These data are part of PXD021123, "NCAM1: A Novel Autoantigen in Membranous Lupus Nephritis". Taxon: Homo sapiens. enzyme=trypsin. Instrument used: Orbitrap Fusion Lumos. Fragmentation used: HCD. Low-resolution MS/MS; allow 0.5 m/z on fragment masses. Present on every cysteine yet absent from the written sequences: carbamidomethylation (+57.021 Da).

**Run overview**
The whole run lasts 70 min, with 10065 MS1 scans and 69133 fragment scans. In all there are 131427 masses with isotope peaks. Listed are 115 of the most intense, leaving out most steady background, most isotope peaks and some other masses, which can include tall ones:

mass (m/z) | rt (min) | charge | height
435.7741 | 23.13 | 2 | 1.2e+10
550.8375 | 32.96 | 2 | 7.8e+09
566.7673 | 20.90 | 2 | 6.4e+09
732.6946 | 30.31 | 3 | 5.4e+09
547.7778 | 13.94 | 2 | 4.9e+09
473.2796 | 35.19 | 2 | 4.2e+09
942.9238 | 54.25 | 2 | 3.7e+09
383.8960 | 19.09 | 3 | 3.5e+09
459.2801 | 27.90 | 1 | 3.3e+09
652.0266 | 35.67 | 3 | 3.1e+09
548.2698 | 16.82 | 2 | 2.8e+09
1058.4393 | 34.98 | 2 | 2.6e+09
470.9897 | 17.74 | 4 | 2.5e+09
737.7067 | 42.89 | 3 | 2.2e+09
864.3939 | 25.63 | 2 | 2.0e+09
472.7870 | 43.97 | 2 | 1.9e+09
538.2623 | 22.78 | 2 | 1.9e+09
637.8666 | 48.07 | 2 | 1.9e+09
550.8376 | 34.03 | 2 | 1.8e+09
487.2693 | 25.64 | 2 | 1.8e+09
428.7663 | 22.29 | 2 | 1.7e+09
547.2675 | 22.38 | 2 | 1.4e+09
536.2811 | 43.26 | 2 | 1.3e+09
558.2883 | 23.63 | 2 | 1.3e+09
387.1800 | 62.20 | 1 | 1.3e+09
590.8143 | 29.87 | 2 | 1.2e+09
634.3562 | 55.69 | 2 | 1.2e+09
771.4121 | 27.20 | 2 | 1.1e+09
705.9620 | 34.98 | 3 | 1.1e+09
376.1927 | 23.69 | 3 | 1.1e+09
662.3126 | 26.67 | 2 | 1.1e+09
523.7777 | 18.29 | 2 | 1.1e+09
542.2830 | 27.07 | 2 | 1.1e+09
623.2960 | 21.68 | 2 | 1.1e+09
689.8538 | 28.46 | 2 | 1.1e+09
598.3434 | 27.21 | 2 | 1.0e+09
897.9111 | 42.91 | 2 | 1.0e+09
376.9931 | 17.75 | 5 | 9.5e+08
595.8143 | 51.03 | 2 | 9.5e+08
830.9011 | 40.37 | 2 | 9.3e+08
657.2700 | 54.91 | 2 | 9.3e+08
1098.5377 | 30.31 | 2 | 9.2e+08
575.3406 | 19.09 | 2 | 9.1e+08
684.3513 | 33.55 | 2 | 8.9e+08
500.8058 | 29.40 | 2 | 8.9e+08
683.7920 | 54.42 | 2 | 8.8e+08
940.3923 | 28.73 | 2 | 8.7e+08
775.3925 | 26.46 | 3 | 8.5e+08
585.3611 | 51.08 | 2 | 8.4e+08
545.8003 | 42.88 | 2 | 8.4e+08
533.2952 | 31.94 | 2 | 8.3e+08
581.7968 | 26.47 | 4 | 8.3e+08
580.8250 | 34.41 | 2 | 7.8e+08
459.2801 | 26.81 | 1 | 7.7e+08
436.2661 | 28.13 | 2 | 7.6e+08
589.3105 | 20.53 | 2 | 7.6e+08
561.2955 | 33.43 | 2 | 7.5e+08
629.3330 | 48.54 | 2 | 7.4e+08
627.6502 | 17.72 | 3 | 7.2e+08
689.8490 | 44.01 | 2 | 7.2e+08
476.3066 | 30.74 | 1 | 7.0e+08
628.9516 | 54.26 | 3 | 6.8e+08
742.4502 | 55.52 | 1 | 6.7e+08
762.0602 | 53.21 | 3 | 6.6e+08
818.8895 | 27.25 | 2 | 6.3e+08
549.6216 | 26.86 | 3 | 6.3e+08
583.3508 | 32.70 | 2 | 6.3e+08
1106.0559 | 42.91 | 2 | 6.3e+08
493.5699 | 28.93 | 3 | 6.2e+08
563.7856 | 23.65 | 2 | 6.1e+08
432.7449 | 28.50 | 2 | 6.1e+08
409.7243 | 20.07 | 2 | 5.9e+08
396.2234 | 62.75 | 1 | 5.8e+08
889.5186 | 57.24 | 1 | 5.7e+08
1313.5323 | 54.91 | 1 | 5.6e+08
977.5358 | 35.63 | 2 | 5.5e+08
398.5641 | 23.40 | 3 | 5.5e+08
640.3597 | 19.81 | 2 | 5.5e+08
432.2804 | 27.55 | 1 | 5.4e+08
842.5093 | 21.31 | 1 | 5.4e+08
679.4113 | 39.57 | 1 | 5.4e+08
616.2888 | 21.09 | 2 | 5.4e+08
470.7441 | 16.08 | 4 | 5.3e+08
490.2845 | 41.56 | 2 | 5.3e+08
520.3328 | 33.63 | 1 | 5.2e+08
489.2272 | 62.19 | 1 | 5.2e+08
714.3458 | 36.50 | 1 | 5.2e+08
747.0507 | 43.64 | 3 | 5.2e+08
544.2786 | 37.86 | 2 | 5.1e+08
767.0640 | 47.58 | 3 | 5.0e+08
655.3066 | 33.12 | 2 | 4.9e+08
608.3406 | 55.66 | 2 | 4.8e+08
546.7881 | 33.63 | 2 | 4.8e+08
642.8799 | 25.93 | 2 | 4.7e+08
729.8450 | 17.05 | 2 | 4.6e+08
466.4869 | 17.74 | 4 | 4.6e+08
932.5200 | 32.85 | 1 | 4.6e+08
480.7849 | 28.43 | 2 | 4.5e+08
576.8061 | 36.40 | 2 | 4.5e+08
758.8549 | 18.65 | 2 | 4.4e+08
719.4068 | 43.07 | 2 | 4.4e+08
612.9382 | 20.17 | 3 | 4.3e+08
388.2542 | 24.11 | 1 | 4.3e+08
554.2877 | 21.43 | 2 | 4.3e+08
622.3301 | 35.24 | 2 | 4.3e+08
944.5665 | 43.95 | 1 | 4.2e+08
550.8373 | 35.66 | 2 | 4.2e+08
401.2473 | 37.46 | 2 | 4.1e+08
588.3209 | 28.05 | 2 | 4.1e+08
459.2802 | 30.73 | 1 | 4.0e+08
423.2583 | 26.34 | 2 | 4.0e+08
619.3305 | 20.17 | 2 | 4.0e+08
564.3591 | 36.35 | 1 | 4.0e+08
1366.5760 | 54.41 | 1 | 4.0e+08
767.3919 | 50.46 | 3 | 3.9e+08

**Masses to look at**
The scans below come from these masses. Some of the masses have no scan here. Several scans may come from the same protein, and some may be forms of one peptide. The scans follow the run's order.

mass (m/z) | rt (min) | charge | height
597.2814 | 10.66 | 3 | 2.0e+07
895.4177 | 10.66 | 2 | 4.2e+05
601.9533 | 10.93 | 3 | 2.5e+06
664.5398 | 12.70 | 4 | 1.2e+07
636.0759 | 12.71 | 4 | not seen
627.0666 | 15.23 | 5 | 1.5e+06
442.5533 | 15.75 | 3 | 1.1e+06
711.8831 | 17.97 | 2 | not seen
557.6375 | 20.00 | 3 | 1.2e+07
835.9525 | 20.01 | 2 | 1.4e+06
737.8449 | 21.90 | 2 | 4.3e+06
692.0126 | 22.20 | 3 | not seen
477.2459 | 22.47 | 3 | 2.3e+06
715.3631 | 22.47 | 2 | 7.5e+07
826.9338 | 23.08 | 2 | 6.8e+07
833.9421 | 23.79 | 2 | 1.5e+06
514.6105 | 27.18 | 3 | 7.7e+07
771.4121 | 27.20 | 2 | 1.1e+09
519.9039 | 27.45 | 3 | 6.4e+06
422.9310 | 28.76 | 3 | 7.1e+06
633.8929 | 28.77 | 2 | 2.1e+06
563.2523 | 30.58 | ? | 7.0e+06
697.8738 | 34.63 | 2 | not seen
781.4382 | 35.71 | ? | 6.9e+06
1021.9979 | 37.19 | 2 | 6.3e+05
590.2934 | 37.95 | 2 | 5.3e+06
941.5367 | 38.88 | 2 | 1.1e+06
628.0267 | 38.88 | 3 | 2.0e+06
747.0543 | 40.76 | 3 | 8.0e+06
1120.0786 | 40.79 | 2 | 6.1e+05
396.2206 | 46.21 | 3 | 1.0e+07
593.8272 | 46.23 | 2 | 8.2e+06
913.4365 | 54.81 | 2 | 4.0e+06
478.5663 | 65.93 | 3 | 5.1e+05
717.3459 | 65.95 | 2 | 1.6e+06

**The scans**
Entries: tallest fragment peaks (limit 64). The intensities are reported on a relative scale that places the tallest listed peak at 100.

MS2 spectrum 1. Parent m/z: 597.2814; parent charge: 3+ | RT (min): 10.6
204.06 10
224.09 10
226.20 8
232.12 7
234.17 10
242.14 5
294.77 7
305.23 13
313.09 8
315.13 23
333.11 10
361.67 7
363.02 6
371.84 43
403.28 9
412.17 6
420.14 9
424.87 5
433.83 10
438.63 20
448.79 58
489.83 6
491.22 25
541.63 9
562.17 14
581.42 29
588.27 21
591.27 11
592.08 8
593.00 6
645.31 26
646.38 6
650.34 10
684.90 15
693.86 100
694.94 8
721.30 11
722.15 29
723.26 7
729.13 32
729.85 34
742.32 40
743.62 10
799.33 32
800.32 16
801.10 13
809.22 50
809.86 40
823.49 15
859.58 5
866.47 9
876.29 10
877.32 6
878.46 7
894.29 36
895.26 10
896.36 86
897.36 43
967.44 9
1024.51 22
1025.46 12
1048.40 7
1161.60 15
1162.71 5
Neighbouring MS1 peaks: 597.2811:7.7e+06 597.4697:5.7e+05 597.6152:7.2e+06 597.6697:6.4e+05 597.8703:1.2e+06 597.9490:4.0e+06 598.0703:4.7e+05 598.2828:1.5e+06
Explained peaks: y2 +SK = 234.17 | y3 +A = 305.23 | y4 +D = 420.14 | y5 +A = 491.22 | y6 +P = 588.27 | y6^2+ = 294.77 | y7 +G = 645.31 | y8 +P = 742.32 | y8^2+ = 371.84 | y9 +G = 799.33 | y10 +P = 896.36 | y10^2+ = 448.79 | y11 +A = 967.44 | y12 +G = 1024.51 | y13 +H = 1161.60 | y13^2+ = 581.42 | y15^2+ +PQ = 693.86 | y16^2+ +A = 729.85 | y17^2+ +C = 809.22 | b3 +ATC = 333.11 | b8^2+ = 412.17 | b9 +A = 894.29 | b11 +PG = 1048.40 | b14^2+ +PGP = 650.34 | b16^2+ +AD = 743.62 | y10-18 = 878.46 | y15-18^2+ = 684.90 | b9-18^2+ = 438.63 | b3-18 or b6^2+ = 315.13 | precursor-18^3+ = 591.27 | y7 isotope = 646.38 | y9 isotope = 800.32 | b9 isotope = 895.26 | y10 isotope = 897.36 | y12 isotope = 1025.46 | y13 isotope = 1162.71
Putative IDs:
- ATCAPQHGAPGPGPADASK | 0.99
Source protein: Filamin-A (FLNA, P21333)

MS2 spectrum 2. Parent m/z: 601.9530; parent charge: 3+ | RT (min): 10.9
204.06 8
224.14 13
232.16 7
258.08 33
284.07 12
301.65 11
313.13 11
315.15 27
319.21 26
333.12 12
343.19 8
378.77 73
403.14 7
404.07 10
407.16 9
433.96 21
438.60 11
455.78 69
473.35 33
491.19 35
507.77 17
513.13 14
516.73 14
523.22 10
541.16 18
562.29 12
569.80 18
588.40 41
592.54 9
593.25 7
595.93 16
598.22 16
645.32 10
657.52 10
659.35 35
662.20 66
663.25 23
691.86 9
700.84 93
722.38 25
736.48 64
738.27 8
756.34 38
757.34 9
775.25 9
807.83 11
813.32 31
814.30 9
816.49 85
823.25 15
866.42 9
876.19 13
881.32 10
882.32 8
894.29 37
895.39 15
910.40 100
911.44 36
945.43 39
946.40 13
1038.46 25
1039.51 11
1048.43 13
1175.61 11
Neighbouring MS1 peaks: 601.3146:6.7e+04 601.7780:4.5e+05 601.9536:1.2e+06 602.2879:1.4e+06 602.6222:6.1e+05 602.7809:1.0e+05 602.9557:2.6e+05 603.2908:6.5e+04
Explained peaks: nothing assigned
Putative IDs: no reliable match

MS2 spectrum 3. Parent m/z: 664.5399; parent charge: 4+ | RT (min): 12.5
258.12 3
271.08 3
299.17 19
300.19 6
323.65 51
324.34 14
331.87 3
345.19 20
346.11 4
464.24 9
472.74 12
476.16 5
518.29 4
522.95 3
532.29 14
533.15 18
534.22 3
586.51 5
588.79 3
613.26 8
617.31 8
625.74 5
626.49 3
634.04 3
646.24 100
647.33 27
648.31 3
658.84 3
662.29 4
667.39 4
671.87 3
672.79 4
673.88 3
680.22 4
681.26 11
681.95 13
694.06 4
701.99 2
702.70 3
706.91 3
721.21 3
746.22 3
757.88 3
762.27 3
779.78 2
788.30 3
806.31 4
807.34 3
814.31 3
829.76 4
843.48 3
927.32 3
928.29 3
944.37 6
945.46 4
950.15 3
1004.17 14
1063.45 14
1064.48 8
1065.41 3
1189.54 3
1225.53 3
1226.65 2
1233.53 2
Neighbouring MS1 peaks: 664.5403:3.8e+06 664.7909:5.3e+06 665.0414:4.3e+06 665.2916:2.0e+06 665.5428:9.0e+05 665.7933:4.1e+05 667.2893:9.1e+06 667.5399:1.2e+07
Explained peaks: y5 = 646.24 | y5^2+ = 323.65 | b12^2+ = 672.79 | y4-17 = 532.29 | a5 = 617.31 | y5 isotope = 647.33
Putative IDs:
- CPINCLLGDFGPWSDCDPCIEK at M+2 | 0.40
Source protein: Complement component C6 (C6, P13671), if the peptide is right

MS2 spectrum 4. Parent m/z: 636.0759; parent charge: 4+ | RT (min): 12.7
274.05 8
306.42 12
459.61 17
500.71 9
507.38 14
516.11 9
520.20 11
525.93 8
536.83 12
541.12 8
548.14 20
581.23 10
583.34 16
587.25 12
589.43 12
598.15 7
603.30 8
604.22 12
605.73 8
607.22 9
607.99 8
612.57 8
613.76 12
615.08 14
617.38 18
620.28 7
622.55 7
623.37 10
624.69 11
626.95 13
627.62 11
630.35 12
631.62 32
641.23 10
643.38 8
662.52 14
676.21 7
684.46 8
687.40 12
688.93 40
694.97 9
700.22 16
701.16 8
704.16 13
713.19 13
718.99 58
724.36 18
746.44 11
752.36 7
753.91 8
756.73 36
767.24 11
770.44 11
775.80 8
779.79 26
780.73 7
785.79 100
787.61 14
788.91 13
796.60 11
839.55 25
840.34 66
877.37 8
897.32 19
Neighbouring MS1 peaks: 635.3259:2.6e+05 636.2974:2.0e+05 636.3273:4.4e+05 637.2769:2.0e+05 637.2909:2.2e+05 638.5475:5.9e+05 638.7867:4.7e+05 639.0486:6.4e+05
Explained peaks: y5 = 516.11 | y6 +N = 630.35 | y13^2+ = 688.93 | y14^2+ +A = 724.36 | y15^2+ +E = 788.91 | y20^3+ = 718.99 | y21^3+ +L = 756.73 | y22^3+ +S = 785.79 | b3 +GES = 274.05 | b11^2+ = 583.34 | b19^3+ = 676.21
Putative IDs:
- GESLGIK(me)HEEAPGHRPTTNPNASK | 0.65
- GESLGIKHE(me)EAPGHRPTTNPNASK | 0.10
Positional isomers that this scan does not fully resolve.
Source protein: Cysteine and glycine-rich protein 1 (CSRP1, P21291), if the peptide is right

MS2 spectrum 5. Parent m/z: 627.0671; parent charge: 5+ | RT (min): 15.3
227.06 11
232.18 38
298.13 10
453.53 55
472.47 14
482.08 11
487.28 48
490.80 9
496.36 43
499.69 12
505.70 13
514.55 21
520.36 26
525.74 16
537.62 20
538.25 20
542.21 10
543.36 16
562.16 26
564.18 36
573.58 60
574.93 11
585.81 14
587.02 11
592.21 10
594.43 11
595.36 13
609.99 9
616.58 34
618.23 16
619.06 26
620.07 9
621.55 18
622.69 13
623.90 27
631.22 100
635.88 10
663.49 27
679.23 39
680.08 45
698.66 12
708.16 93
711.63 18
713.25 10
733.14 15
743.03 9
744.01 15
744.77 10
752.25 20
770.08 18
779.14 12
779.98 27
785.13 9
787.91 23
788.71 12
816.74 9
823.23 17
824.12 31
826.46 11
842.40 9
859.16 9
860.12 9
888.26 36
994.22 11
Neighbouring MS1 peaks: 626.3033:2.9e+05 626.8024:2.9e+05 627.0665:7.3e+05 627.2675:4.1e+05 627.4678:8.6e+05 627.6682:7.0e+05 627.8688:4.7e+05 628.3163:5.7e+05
Explained peaks: y2 +GR = 232.18 | y8^2+ = 487.28 | y13^2+ = 708.16 | y14^2+ +C = 787.91 | b6 = 713.25 | b7 +L = 826.46 | b12^2+ = 744.01 | b17^2+ = 994.22 | b14^3+ or y10^2+ = 573.58 | b10^2+ or y11^2+ = 631.22 | b11^2+ or y12^2+ = 679.23 | y16^2+ or b15^2+ = 888.26
Putative IDs:
- CEHSQALHCHPEACGPDATCVNRPDGR | 0.99
Source protein: Basement membrane-specific heparan sulfate proteoglycan core protein (HSPG2, P98160)

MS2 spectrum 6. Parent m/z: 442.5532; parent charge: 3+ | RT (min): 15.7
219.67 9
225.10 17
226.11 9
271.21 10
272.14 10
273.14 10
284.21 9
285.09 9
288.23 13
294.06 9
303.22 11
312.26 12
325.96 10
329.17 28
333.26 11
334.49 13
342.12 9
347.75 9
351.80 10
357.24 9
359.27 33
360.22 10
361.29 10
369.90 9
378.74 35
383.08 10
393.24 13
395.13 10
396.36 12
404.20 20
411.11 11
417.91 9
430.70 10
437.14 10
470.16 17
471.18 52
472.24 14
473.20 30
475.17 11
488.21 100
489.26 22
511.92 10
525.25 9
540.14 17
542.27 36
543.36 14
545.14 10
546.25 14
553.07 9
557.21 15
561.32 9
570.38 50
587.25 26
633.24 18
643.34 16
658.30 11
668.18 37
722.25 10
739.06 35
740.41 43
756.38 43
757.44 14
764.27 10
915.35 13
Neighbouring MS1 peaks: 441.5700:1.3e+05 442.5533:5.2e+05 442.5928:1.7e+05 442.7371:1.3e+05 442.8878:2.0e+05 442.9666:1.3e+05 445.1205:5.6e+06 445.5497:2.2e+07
Explained peaks: y2 +IR = 288.23 | y3 +A = 359.27 | y4 +E = 488.21 | y5 +V = 587.25 | y6 +A = 658.30 | y8 +EQ = 915.35 | y10^2+ +SH = 570.38 | b4 = 411.11 | b5 +E = 540.14 | b6 +Q = 668.18 | b6^2+ = 334.49 | y3-17 = 342.12 | y4-18 = 470.16 | y4-17 = 471.18 | a4 = 383.08 | y3 isotope = 360.22 | y4-17 isotope = 472.24 | y4 isotope = 489.26
Putative IDs:
- DASHEQAVEAIR | 0.99
Source protein: Multiple PDZ domain protein (MPDZ, O75970)

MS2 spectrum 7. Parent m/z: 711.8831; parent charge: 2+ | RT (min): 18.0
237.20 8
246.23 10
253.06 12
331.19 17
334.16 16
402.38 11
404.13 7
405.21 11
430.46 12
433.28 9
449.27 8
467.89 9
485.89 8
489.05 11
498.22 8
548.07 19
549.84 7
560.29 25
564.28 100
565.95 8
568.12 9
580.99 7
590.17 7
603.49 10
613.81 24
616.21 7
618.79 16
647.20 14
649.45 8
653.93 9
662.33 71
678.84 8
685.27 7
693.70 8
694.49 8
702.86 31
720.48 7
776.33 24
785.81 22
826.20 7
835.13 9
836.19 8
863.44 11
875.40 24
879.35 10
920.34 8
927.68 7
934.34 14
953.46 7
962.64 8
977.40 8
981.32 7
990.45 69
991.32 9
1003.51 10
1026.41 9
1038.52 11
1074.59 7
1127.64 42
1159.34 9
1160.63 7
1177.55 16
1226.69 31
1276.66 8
Explained peaks: y2 +VK = 246.23 | y3 +K(fo) = 402.38 | y4 +S = 489.05 | y5 +A = 560.29 | y7 +TD = 776.33 | y8 +V = 875.40 | y9 +D = 990.45 | y10 +H = 1127.64 | y10^2+ = 564.28 | y11 +V = 1226.69 | y11^2+ = 613.81 | y12^2+ +P = 662.33 | b4 = 433.28 | b5 +D = 548.07 | b6 +V = 647.20 | b8 +TD = 863.44 | b9 +A = 934.34 | b9^2+ = 467.89 | b11 +SK(fo) = 1177.55 | b12 +V = 1276.66 | b10-18 = 1003.51 | b11-17 = 1160.63 | a4 = 405.21 | a7 = 720.48 | precursor-18^2+ = 702.86 | y9 isotope = 991.32
Putative IDs:
- VPVHDVTDASK(fo)VK | 0.90
Source protein: Filamin-A (FLNA, P21333)

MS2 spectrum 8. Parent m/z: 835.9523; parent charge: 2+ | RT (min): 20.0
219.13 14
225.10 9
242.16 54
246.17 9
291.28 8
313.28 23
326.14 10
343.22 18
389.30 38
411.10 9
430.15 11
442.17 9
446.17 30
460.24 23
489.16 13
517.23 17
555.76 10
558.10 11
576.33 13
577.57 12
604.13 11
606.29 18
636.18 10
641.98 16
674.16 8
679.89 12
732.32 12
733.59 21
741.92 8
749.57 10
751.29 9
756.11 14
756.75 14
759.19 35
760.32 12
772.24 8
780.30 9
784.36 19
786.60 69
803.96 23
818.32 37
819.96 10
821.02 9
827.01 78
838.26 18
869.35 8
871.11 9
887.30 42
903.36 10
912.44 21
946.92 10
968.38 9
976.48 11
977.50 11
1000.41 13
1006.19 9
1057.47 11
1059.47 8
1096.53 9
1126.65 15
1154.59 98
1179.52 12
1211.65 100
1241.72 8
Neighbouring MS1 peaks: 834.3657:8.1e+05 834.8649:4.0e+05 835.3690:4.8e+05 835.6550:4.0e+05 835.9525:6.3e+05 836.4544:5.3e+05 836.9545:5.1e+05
Explained peaks: y2 +AR = 246.17 | y3 +P = 343.22 | y4 +S = 430.15 | y6 +AG = 558.10 | y9 +GGS = 759.19 | y10 +Q = 887.30 | y11 +L = 1000.41 | y12 +G = 1057.47 | y13 +P = 1154.59 | y14 +G = 1211.65 | y14^2+ = 606.29 | y15^2+ +F = 679.89 | y17^2+ +K(me)A = 786.60 | b2 +VK(me) = 242.16 | b3 +A = 313.28 | b4 +F = 460.24 | b5 +G = 517.23 | b8 +PGL = 784.36 | b9 +Q = 912.44 | b14 = 1241.72 | y3-17 = 326.14 | y10-18 = 869.35 | b2-17 = 225.10 | b4-18 = 442.17 | b12-17 = 1096.53 | a5 = 489.16 | precursor-18^2+ = 827.01 | y9 isotope = 760.32
Putative IDs:
- VK(me)AFGPGLQGGSAGSPAR | 0.90
Source protein: Filamin-A (FLNA, P21333)

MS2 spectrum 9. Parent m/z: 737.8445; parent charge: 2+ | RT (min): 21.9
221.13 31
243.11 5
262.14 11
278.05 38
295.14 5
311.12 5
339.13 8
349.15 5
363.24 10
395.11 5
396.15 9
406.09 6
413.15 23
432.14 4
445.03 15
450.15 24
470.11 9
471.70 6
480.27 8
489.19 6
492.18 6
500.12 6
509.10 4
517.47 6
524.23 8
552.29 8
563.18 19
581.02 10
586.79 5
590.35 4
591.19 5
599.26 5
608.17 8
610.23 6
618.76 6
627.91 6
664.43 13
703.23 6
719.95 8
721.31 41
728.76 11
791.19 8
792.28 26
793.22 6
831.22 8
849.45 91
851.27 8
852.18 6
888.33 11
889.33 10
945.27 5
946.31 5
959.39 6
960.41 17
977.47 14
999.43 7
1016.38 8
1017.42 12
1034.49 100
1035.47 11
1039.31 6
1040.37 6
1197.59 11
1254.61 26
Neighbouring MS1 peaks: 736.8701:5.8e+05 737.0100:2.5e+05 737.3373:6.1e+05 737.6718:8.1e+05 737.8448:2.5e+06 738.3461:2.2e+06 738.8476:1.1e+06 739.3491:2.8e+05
Explained peaks: y2 +DK = 262.14 | y3 +T = 363.24 | y4 +S = 450.15 | y5 +L = 563.18 | y6 +T = 664.43 | y7 +G = 721.31 | y8 +A = 792.28 | y9 +G = 849.45 | y10 +Q = 977.47 | y10^2+ = 489.19 | y11 +G = 1034.49 | y12 +Y = 1197.59 | y12^2+ = 599.26 | y13 +G = 1254.61 | y13^2+ = 627.91 | b2 +GY = 221.13 | b3 +G = 278.05 | y4-18 = 432.14 | y10-18 = 959.39 | y10-17 = 960.41 | y11-17 = 1017.42 | b6-18 = 608.17 | a4 = 413.15 | a5 = 470.11 | b5-18 or y10-18^2+ = 480.27 | precursor-18^2+ = 728.76 | y11 isotope = 1035.47
Putative IDs:
- GYGYGQGAGTLSTDK | 0.99
Source protein: Cysteine and glycine-rich protein 1 (CSRP1, P21291)

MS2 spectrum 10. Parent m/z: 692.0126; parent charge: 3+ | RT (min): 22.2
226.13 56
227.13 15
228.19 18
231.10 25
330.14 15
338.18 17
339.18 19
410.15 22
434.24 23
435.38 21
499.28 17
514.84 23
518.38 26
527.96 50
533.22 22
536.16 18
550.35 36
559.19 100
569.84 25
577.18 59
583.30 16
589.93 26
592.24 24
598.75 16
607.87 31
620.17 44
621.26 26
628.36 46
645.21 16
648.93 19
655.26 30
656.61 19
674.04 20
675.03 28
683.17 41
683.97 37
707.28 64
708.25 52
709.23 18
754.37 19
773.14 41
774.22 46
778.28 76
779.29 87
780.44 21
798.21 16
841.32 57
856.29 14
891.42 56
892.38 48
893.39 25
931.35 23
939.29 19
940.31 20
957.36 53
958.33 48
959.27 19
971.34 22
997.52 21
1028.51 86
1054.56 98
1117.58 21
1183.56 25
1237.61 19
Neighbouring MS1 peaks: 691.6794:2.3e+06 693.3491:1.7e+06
Explained peaks: y4 = 518.38 | y6 +LM(ox) = 778.28 | y7 +I = 891.42 | b2 +KP = 226.13 | b4^2+ +DN = 228.19 | b8 = 939.29 | b9 +D = 1054.56 | b9^2+ = 527.96 | b10 +E = 1183.56 | b10^2+ = 592.24 | b11^2+ +I = 648.93 | b5-18 = 536.16 | b10-18^2+ = 583.30 | b7 or b13^2+ = 779.29
Putative IDs:
- KPDNVPKCDEILM(ox)EEIK | 0.90
Source protein: E3 ubiquitin-protein ligase BRE1A (RNF20, Q5VTR2)

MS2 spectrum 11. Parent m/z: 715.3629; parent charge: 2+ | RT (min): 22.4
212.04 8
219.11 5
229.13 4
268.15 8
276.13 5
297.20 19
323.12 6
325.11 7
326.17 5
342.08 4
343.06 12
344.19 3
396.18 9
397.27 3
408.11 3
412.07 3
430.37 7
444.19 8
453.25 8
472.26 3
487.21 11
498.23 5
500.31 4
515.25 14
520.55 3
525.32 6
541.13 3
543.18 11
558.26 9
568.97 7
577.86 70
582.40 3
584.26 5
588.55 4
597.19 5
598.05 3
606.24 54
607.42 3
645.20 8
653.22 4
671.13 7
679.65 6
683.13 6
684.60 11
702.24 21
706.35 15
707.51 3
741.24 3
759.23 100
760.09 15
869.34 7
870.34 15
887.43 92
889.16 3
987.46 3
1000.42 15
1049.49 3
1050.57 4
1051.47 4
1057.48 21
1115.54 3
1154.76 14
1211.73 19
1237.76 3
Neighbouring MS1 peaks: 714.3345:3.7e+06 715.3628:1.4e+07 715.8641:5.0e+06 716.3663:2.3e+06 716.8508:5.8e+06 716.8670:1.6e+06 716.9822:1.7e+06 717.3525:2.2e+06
Against scan 8, the neutral mass is about 241.18 Da lighter. The peaks in common include scan 8's y3, y6, y9, y10, y12, y14 and y14^2+. Moved by the same mass: that scan's b4 to 219.11 (b2 here), b5 to 276.13 (b3 here), b8 to 543.18 (b6 here).
Explained peaks: y3 +PAR = 343.06 | y5 +GS = 487.21 | y6 +A = 558.26 | y7 +S = 645.20 | y8 +G = 702.24 | y9 +G = 759.23 | y10 +Q = 887.43 | y10^2+ = 444.19 | y12 +GL = 1057.48 | y13^2+ +P = 577.86 | y14 +G = 1211.73 | y14^2+ = 606.24 | b2 +AF = 219.11 | b3 +G = 276.13 | b6 +PGL = 543.18 | y2-17 = 229.13 | y3-18 = 325.11 | y6-17 = 541.13 | y9-18 = 741.24 | y10-18 = 869.34 | y10-17 = 870.34 | b6-18 = 525.32 | b7-18 = 653.22 | a6 = 515.25 | y11 or b12 = 1000.42 | precursor-18^2+ = 706.35 | y9 isotope = 760.09
Putative IDs:
- AFGPGLQGGSAGSPAR | 0.99
Source protein: Filamin-A (FLNA, P21333)

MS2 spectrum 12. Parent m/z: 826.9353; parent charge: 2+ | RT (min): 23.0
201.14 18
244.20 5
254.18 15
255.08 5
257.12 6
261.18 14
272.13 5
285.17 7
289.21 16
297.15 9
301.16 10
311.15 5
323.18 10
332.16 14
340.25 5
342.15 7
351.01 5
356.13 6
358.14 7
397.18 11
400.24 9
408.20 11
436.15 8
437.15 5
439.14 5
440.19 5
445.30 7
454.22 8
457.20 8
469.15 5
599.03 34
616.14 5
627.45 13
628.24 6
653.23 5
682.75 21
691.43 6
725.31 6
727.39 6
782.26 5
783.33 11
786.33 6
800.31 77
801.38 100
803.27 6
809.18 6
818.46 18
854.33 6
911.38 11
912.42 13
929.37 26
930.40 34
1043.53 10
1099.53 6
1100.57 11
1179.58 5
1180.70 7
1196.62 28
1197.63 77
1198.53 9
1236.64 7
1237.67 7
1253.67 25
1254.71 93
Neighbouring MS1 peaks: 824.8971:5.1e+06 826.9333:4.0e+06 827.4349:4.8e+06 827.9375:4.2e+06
Explained peaks: y2 +NK = 261.18 | y3 +A = 332.16 | y4 +I = 445.30 | y8 = 800.31 | y9 +E = 929.37 | y11 +GL = 1099.53 | y12 +P = 1196.62 | y12^2+ = 599.03 | y13 +G = 1253.67 | y13^2+ = 627.45 | y14^2+ +Q = 691.43 | b2 +VT = 201.14 | b3 +A = 272.13 | b4 +Q = 400.24 | b5 +G = 457.20 | y8-17 = 783.33 | y9-18 = 911.38 | y9-17 = 912.42 | y12-17 = 1179.58 | y13-17 = 1236.64 | b3-18 = 254.18 | b5-18 = 439.14 | b5-17 = 440.19
Putative IDs:
- VTAQGPGLEPSGNIANK | 0.99
Source protein: Filamin-A (FLNA, P21333)

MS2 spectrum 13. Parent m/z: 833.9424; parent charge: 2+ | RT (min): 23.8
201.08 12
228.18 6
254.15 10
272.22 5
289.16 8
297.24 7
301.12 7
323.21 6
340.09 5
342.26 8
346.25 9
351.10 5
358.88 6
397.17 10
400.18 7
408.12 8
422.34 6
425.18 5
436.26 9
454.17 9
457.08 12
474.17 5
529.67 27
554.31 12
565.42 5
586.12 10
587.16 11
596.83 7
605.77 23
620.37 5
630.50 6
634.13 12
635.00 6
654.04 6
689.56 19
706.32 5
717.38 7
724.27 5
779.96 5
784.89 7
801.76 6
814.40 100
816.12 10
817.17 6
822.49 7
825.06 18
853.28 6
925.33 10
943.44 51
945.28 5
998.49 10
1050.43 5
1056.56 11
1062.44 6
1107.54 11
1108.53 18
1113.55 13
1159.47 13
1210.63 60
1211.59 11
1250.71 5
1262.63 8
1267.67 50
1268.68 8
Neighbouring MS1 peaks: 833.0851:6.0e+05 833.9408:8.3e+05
Explained peaks: nothing assigned
Putative IDs: none found

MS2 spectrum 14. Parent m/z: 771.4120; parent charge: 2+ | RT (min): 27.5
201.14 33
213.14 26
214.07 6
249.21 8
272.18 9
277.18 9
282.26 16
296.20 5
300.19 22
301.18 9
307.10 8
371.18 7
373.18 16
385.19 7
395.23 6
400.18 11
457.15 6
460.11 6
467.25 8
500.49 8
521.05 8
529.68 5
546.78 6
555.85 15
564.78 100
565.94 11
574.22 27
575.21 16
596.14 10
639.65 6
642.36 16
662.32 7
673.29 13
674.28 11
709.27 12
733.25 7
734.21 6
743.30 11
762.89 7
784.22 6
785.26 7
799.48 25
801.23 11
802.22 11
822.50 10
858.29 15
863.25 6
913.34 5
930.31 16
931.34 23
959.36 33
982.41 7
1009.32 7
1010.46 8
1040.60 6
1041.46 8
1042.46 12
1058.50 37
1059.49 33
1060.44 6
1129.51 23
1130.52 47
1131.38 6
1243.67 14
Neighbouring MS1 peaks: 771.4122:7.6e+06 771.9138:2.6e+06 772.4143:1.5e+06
Explained peaks: y3 +PEK = 373.18 | y4 +S = 460.11 | y6 +GG = 574.22 | y7 +V = 673.29 | y8 +Q = 801.23 | y9 +E = 930.31 | y10 +Q = 1058.50 | y10^2+ = 529.68 | y11 +A = 1129.51 | b2 +VL = 213.14 | b3 +S = 300.19 | y9-17 = 913.34 | y10-18 = 1040.60 | y10-17 = 1041.46 | b3-18 = 282.26 | b4-18 = 395.23 | b5-17 = 467.25 | a3 = 272.18 | a4 = 385.19
Putative IDs:
- VLSLAQEQVGGSPEK | 0.99
Source protein: Complement C4-A (C4A, P0C0L4) (or a close relative)

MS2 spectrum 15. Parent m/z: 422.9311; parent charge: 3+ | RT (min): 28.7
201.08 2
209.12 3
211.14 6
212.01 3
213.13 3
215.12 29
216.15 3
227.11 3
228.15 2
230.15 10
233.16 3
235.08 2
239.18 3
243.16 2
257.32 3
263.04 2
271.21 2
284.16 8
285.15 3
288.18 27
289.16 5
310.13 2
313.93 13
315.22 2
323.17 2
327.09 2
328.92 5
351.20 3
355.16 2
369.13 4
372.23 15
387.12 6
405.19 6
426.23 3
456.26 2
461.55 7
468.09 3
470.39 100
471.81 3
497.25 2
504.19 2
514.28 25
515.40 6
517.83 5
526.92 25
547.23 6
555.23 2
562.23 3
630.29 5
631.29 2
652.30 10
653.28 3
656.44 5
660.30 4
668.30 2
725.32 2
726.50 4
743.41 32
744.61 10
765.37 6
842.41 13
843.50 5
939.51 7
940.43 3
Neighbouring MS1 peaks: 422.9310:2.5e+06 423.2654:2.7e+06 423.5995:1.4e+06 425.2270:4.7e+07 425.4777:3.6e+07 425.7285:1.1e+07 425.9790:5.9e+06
Explained peaks: y2 +IR = 288.18 | y4 +PE = 514.28 | y5 +K(me) = 656.44 | y6 +S = 743.41 | y6^2+ = 372.23 | y7 +V = 842.41 | y8 +P = 939.51 | y8^2+ = 470.39 | y8^3+ = 313.93 | y9^2+ +L = 526.92 | b2 +TL = 215.12 | y4-17 = 497.25 | y4 isotope = 515.40 | y7 isotope = 843.50 | y8 isotope = 940.43
Putative IDs:
- TLLPVSK(me)PEIR | 0.90
Source protein: Complement C5 (C5, P01031)

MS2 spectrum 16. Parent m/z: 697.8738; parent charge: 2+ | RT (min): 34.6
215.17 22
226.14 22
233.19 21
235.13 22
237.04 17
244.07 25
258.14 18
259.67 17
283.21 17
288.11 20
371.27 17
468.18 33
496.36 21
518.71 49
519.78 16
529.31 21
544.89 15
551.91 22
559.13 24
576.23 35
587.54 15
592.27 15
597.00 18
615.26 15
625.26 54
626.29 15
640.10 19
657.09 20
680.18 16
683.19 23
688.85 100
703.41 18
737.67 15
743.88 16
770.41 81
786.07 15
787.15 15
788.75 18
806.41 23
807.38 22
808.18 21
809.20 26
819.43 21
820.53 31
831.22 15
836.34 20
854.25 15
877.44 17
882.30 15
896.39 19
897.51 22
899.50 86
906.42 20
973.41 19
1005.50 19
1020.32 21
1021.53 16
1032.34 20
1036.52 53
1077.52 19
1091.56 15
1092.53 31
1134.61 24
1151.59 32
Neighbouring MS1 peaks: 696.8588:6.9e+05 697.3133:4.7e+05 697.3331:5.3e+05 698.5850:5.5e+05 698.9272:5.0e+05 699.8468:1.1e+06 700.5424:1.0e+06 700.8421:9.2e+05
Explained peaks: y2 +IR = 288.11 | y4 +QI = 529.31 | y6 +LQ = 770.41 | y7 +E = 899.50 | y8 +H = 1036.52 | y8^2+ = 518.71 | y9 +D = 1151.59 | y9^2+ = 576.23 | b3 +GSV = 244.07 | b6 +DHE = 625.26 | b3-18 = 226.14 | a5 = 468.18 | precursor-18^2+ = 688.85 | b6 isotope = 626.29
Putative IDs:
- GSVDHELQQIIR | 0.99
Source protein: Membrane-associated guanylate kinase, WW and PDZ domain-containing protein 2 (MAGI2, Q86UL8)

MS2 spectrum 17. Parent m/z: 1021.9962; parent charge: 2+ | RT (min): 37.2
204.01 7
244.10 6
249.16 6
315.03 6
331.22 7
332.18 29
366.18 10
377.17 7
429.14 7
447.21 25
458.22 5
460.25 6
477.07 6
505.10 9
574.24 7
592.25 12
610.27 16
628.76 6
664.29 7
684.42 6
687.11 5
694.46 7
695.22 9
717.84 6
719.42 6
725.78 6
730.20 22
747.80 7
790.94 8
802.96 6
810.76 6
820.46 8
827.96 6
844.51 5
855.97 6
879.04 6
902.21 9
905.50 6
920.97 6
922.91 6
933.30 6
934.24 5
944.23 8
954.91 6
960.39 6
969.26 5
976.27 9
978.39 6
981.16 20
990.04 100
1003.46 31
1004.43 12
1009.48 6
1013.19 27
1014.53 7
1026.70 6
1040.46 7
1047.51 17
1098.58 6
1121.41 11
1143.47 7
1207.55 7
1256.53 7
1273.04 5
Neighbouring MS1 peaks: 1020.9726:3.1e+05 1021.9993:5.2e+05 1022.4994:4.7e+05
Explained peaks: y3 +GQK = 332.18 | y4 +N(deam) = 447.21 | y5 +Y = 610.27 | y9 = 1040.46 | b6 = 730.20 | b9 +SAD = 1003.46 | b11 +GM(ox) = 1207.55 | y4-18 = 429.14 | y5-18 = 592.25 | precursor-18^2+ = 1013.19 | b9 isotope = 1004.43
Putative IDs:
- ITFRPDSADGM(ox)LLYN(deam)GQK | 0.80
Source protein: Basement membrane-specific heparan sulfate proteoglycan core protein (HSPG2, P98160), if the peptide is right

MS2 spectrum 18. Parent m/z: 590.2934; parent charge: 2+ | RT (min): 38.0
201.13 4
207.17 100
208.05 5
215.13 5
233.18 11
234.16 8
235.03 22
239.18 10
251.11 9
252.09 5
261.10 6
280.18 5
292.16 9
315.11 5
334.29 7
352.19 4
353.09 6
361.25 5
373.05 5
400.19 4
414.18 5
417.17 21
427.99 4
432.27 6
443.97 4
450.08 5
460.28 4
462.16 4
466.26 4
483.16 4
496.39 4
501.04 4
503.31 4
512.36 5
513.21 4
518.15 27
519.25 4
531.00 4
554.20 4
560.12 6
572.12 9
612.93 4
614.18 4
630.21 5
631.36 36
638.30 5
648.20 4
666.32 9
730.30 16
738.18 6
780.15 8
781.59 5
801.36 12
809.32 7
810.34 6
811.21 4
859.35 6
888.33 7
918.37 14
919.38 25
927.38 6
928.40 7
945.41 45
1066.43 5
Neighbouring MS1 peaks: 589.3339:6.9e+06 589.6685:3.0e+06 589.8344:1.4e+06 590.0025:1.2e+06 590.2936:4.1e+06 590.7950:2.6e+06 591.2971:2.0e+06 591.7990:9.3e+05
Explained peaks: y2 +NF = 280.18 | y3 +H = 417.17 | y4 +T = 518.15 | y5 +I = 631.36 | y6 +V = 730.30 | y7 +A = 801.36 | y8 +S = 888.33 | y9 +G = 945.41 | b2 +SF = 235.03 | b3 +G = 292.16 | b5 +SA = 450.08 | y3-17 = 400.19 | y5-17 = 614.18 | y9-18 = 927.38 | y9-17 = 928.40 | a2 = 207.17 | y4 isotope = 519.25
Putative IDs:
- SFGSAVITHNF | 0.99
Source protein: Aquaporin-1 (AQP1, P29972)

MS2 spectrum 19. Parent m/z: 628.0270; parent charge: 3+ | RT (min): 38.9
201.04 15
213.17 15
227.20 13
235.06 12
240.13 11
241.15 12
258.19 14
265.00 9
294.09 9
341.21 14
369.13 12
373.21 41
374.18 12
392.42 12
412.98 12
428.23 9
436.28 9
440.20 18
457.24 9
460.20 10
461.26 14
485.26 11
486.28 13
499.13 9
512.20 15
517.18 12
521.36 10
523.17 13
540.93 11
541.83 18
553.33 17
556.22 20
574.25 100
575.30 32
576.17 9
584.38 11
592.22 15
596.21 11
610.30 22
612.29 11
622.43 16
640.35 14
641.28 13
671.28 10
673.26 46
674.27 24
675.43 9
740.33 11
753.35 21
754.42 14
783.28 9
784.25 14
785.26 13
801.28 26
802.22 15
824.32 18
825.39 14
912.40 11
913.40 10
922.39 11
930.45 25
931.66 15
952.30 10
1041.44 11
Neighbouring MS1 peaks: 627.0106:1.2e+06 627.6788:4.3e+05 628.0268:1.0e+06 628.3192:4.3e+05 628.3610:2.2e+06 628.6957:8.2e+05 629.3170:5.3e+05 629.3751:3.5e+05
Compared with scan 14, this peptide measures about 340.25 Da heavier. Shared peaks include scan 14's b2, y3, y4, y6, y7, y8 and y9. Moved by the same mass: scan 14's b3 to 640.35 (b6 here).
Explained peaks: y3 +PEK = 373.21 | y4 +S = 460.20 | y5 +G = 517.18 | y6 +G = 574.25 | y7 +V = 673.26 | y8 +Q = 801.28 | y9 +E = 930.45 | b2 +VL = 213.17 | b3 +K = 341.21 | b4 +V = 440.20 | b5 +L = 553.33 | b6 +S = 640.35 | b7 +L = 753.35 | b8^2+ +A = 412.98 | y6-18 or y11-18^2+ = 556.22 | y3 isotope = 374.18 | y6 isotope = 575.30 | y7 isotope = 674.27 | y8 isotope = 802.22
Putative IDs:
- VLKVLSLAQEQVGGSPEK | 0.99
Source protein: Complement C4-A (C4A, P0C0L4) (or a close relative)

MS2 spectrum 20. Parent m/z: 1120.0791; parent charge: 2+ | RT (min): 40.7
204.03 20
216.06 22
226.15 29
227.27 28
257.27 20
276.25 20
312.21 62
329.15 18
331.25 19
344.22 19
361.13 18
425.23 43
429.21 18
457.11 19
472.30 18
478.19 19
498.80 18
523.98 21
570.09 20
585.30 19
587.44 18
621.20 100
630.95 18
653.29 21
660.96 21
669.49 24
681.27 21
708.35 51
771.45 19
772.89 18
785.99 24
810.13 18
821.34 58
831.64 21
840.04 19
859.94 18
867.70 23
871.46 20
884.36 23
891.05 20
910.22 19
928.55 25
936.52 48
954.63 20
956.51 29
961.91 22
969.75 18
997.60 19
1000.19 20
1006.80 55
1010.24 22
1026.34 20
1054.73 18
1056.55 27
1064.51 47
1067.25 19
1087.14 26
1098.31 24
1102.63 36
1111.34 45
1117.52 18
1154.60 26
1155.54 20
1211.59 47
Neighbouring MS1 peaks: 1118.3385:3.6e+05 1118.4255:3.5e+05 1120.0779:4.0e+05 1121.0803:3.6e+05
Explained peaks: y2 +HR = 312.21 | y3 +I = 425.23 | y5 +PV = 621.20 | y6 +S = 708.35 | y7 +L = 821.34 | y8 +D = 936.52 | y9 +Q = 1064.51 | y10 +F = 1211.59 | y14^2+ = 771.45 | y18^2+ = 1006.80 | b8 = 884.36 | b6-17 = 681.27 | precursor-18^2+ = 1111.34
Putative IDs:
- LLSQQQADGSFQDLSPVIHR | 0.99
Source protein: Complement C4-B (C4B, P0C0L5)

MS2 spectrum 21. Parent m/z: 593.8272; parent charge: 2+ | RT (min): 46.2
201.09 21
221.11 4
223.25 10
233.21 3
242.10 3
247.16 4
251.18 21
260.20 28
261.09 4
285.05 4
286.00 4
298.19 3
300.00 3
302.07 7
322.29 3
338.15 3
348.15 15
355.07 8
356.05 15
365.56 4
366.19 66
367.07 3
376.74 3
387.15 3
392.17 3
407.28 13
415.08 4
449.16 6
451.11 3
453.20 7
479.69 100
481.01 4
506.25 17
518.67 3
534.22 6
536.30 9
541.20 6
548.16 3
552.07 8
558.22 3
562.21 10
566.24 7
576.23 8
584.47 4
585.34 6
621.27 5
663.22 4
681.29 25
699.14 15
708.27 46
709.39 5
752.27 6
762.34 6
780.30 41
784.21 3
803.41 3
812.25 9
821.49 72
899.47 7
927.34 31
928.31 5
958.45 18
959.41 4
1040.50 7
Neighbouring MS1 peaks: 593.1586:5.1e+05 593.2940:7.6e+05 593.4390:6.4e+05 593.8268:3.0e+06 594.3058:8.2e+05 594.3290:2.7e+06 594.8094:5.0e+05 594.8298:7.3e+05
Explained peaks: y2 +LK = 260.20 | y3 +F = 407.28 | y4 +V = 506.25 | y5 +D = 621.27 | y6 +S = 708.27 | y6^2+ = 355.07 | y7 +L = 821.49 | y8 +H = 958.45 | y8^2+ = 479.69 | y9^2+ +L = 536.30 | b3 +DLH = 366.19 | b5 +LS = 566.24 | b6 +D = 681.29 | b7 +V = 780.30 | b8 +F = 927.34 | b9 +L = 1040.50 | y2-18 = 242.10 | y7-18 = 803.41 | b3-18 = 348.15 | b5-18 = 548.16 | b6-18 = 663.22 | b7-18 = 762.34 | a2 = 201.09 | a3 = 338.15 | a8 = 899.47 | b3 isotope = 367.07 | y6 isotope = 709.39 | b8 isotope = 928.31 | y8 isotope = 959.41
Putative IDs:
- DLHLSDVFLK | 0.99
Source protein: Complement component C6 (C6, P13671)

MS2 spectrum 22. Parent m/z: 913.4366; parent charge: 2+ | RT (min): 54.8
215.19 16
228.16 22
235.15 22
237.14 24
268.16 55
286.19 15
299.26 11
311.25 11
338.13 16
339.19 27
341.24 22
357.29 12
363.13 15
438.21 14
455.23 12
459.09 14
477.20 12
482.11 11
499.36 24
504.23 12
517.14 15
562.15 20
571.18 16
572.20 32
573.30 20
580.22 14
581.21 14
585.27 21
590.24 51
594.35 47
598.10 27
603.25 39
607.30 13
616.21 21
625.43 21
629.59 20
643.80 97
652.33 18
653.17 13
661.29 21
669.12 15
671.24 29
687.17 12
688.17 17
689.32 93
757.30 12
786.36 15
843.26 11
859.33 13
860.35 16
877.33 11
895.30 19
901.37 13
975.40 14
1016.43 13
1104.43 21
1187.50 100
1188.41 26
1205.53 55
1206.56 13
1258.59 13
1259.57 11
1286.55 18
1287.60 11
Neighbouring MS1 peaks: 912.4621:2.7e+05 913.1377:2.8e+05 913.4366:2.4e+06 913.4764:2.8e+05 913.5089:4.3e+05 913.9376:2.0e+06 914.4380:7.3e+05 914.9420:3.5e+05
Explained peaks: y2 +AF = 237.14 | y3 +T = 338.13 | b2 +SM(ox) = 235.15 | b3 +Q = 363.13 | b5 +GG = 477.20 | b6 +L = 590.24 | b7 +V = 689.32 | b9 +GN = 860.35 | b10 +D = 975.40 | b11 +E = 1104.43 | b12 +T = 1205.53 | b5-18 = 459.09 | b6-18 = 572.20 | b7-18 = 671.24 | b12-18 = 1187.50 | b13-18 = 1286.55 | a7 = 661.29 | b12-18 isotope = 1188.41 | b12 isotope = 1206.56
Putative IDs:
- SM(ox)QGGLVGNDETVALTAF | 0.99
Source protein: Complement C4-A (C4A, P0C0L4) (or a close relative)

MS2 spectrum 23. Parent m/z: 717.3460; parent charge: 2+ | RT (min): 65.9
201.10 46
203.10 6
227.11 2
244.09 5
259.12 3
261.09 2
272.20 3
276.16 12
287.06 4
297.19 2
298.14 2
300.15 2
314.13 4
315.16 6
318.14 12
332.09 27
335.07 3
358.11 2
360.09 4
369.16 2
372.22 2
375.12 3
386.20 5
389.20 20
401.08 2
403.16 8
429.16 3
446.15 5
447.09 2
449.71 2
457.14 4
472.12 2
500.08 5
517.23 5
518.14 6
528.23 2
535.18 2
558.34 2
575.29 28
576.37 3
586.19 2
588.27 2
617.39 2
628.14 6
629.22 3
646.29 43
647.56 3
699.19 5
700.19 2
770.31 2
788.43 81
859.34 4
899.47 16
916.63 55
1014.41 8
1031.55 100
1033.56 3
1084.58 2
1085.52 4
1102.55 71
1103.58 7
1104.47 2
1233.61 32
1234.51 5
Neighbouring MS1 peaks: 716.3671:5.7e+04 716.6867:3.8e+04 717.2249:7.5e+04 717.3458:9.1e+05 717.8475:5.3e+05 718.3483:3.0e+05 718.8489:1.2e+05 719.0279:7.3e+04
Explained peaks: y2 +TR = 276.16 | y3 +L = 389.20 | y4 +W = 575.29 | y7 +AAA = 788.43 | y8 +Q = 916.63 | y9 +D = 1031.55 | y10 +A = 1102.55 | y11 +M = 1233.61 | y11^2+ = 617.39 | b2 +AE = 201.10 | b3 +M = 332.09 | b4 +A = 403.16 | b5 +D = 518.14 | b9 = 859.34 | y2-17 = 259.12 | y3-17 = 372.22 | y4-17 = 558.34 | y8-17 = 899.47 | y9-17 = 1014.41 | y10-18 = 1084.58 | y10-17 = 1085.52 | b3-18 = 314.13 | b5-18 = 500.08 | b6-18 = 628.14 | b7-18 = 699.19 | b8-18 = 770.31 | a4 = 375.12 | y5 or b6 = 646.29 | y4 isotope = 576.37 | y10 isotope = 1103.58 | y11 isotope = 1234.51
Putative IDs:
- AEMADQAAAWLTR | 0.99
Source protein: Complement C4-B (C4B, P0C0L5)

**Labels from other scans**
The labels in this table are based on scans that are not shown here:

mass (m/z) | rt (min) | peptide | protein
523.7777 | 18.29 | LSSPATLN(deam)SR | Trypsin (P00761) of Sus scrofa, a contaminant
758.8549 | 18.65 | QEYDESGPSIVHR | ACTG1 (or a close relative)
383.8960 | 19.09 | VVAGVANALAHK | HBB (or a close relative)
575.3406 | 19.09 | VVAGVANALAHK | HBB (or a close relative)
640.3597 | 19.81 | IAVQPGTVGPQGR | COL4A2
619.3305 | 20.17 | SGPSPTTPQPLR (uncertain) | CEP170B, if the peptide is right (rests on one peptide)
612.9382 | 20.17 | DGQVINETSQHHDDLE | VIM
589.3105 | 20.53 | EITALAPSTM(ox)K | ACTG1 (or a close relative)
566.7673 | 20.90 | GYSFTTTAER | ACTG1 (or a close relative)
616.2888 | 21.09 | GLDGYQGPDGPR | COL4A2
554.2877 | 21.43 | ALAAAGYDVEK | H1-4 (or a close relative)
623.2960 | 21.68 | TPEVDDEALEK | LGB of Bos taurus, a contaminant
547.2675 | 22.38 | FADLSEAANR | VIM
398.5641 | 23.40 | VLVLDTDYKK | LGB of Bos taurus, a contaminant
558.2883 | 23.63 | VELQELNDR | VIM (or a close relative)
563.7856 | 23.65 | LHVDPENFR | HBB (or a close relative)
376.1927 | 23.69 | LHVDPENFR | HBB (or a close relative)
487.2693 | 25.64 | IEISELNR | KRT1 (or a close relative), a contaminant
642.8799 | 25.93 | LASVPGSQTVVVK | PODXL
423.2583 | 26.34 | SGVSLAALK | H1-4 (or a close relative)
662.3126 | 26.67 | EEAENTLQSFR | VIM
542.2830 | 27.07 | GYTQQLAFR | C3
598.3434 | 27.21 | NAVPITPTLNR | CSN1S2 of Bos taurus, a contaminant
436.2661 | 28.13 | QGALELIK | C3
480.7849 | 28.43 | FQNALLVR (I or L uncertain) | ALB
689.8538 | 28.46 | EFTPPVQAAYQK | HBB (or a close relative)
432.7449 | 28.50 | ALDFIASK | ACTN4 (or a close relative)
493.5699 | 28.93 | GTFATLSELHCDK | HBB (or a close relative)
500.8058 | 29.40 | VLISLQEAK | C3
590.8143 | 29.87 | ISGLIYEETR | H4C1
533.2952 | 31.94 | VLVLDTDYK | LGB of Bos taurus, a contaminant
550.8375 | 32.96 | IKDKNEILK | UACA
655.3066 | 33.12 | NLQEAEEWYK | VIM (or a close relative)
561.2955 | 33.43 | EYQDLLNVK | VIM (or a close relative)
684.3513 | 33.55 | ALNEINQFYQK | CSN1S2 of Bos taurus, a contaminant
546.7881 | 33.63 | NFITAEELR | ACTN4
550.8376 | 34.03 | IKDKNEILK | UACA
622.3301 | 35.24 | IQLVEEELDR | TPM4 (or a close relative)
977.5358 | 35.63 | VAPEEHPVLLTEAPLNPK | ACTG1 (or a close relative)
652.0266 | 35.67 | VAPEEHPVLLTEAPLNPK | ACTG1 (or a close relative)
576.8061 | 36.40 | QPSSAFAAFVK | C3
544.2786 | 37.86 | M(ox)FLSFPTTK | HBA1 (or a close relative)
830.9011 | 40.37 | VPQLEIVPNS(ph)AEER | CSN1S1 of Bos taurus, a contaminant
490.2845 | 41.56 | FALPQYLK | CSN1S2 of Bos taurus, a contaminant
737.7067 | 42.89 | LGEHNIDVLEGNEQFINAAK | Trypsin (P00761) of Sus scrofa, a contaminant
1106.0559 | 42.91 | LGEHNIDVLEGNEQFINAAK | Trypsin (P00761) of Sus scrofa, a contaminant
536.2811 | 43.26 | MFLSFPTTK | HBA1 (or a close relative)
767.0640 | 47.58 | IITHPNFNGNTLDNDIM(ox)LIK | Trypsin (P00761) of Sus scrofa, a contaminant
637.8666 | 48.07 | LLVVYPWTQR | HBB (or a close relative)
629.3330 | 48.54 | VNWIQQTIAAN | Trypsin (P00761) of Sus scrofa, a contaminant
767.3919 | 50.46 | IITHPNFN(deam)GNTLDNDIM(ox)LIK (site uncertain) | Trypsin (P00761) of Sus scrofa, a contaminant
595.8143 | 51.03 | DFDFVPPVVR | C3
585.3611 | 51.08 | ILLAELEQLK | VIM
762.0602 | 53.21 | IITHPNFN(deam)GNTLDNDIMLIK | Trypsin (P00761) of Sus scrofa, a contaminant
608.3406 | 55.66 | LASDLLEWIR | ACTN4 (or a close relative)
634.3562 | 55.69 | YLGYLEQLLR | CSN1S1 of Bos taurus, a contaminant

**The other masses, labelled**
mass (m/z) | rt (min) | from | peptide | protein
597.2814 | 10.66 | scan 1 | ATCAPQHGAPGPGPADASK | FLNA
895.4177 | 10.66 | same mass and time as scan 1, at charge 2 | ATCAPQHGAPGPGPADASK | FLNA
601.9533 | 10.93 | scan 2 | unknown | -
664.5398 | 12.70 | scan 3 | CPINCLLGDFGPWSDCDPCIEK at M+2 (only a guess) | C6, if the peptide is right
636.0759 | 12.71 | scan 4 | GESLGIK(me)HEEAPGHRPTTNPNASK (uncertain) | CSRP1, if the peptide is right
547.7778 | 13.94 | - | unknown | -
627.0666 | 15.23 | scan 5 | CEHSQALHCHPEACGPDATCVNRPDGR | HSPG2
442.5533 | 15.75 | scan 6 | DASHEQAVEAIR | MPDZ
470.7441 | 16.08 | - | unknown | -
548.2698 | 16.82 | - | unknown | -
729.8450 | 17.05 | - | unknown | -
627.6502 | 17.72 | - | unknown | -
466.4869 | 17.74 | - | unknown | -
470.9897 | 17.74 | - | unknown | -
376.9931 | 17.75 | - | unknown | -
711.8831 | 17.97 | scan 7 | VPVHDVTDASK(fo)VK | FLNA
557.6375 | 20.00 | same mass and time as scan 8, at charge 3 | VK(me)AFGPGLQGGSAGSPAR | FLNA
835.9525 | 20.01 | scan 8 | VK(me)AFGPGLQGGSAGSPAR | FLNA
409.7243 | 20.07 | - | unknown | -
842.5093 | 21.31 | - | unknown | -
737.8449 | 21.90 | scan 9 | GYGYGQGAGTLSTDK | CSRP1
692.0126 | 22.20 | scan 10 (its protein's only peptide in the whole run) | KPDNVPKCDEILM(ox)EEIK | RNF20 (rests on one peptide)
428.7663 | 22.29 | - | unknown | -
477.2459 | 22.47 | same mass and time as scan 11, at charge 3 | AFGPGLQGGSAGSPAR | FLNA
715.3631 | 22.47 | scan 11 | AFGPGLQGGSAGSPAR | FLNA
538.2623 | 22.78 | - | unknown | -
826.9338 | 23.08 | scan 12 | VTAQGPGLEPSGNIANK | FLNA
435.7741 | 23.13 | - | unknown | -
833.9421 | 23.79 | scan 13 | unknown | -
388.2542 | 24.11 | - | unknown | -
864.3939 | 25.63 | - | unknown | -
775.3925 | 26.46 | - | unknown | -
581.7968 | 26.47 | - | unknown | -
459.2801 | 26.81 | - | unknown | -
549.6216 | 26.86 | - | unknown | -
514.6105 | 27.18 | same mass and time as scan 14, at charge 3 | VLSLAQEQVGGSPEK | C4A (or a close relative)
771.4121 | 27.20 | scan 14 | VLSLAQEQVGGSPEK | C4A (or a close relative)
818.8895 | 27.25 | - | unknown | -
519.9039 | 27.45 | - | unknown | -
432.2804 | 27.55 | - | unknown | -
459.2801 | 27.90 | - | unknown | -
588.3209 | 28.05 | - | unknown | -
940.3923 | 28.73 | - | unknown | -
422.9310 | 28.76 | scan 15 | TLLPVSK(me)PEIR | C5
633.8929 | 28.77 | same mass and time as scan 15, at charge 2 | TLLPVSK(me)PEIR | C5
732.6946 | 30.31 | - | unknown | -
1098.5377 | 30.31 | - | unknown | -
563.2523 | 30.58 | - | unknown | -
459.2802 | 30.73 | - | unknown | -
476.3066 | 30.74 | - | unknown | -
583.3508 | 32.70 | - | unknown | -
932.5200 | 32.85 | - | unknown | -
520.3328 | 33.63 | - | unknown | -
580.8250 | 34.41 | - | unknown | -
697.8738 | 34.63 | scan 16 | GSVDHELQQIIR | MAGI2
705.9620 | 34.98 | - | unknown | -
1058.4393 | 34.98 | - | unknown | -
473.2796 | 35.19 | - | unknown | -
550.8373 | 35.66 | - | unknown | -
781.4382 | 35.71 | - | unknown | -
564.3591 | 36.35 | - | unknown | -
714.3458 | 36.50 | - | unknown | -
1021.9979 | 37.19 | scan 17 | ITFRPDSADGM(ox)LLYN(deam)GQK (uncertain) | HSPG2, if the peptide is right
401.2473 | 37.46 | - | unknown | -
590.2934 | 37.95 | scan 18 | SFGSAVITHNF | AQP1
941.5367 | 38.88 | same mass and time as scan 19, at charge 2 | VLKVLSLAQEQVGGSPEK | C4A (or a close relative)
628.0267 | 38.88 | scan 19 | VLKVLSLAQEQVGGSPEK | C4A (or a close relative)
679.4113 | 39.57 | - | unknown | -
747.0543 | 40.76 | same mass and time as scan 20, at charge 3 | LLSQQQADGSFQDLSPVIHR | C4B
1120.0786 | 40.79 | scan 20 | LLSQQQADGSFQDLSPVIHR | C4B
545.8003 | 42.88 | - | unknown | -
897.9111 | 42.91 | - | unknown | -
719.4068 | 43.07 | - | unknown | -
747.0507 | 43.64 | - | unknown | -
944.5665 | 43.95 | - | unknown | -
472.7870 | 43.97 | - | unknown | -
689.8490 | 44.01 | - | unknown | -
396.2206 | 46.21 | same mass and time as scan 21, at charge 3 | DLHLSDVFLK | C6
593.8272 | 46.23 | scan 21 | DLHLSDVFLK | C6
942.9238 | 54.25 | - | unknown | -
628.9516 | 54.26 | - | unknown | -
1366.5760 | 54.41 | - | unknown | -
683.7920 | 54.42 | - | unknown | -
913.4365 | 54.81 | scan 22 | SM(ox)QGGLVGNDETVALTAF | C4A (or a close relative)
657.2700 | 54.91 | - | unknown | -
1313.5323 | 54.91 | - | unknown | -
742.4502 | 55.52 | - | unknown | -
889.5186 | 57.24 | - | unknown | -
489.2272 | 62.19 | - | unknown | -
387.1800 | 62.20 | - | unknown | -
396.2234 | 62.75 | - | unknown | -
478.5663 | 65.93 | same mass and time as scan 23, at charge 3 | AEMADQAAAWLTR | C4B
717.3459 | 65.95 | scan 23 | AEMADQAAAWLTR | C4B

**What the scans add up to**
- Scans 1, 7, 8, 11 and 12: 5 peptides of Filamin-A (FLNA, P21333). These scans cover residues 384-400, 1070-1087, 1440-1452 and 2541-2559 of its 2647 residues.
- Scans 14, 19 and 22: 3 peptides of Complement C4-A (C4A, P0C0L4). These scans cover residues 1082-1099 and 1127-1144 of its 1744 residues. Each could also come from a close relative.
- Scans 20 and 23: 2 peptides of Complement C4-B (C4B, P0C0L5). These scans cover residues 1107-1126 and 1279-1291 of its 1744 residues.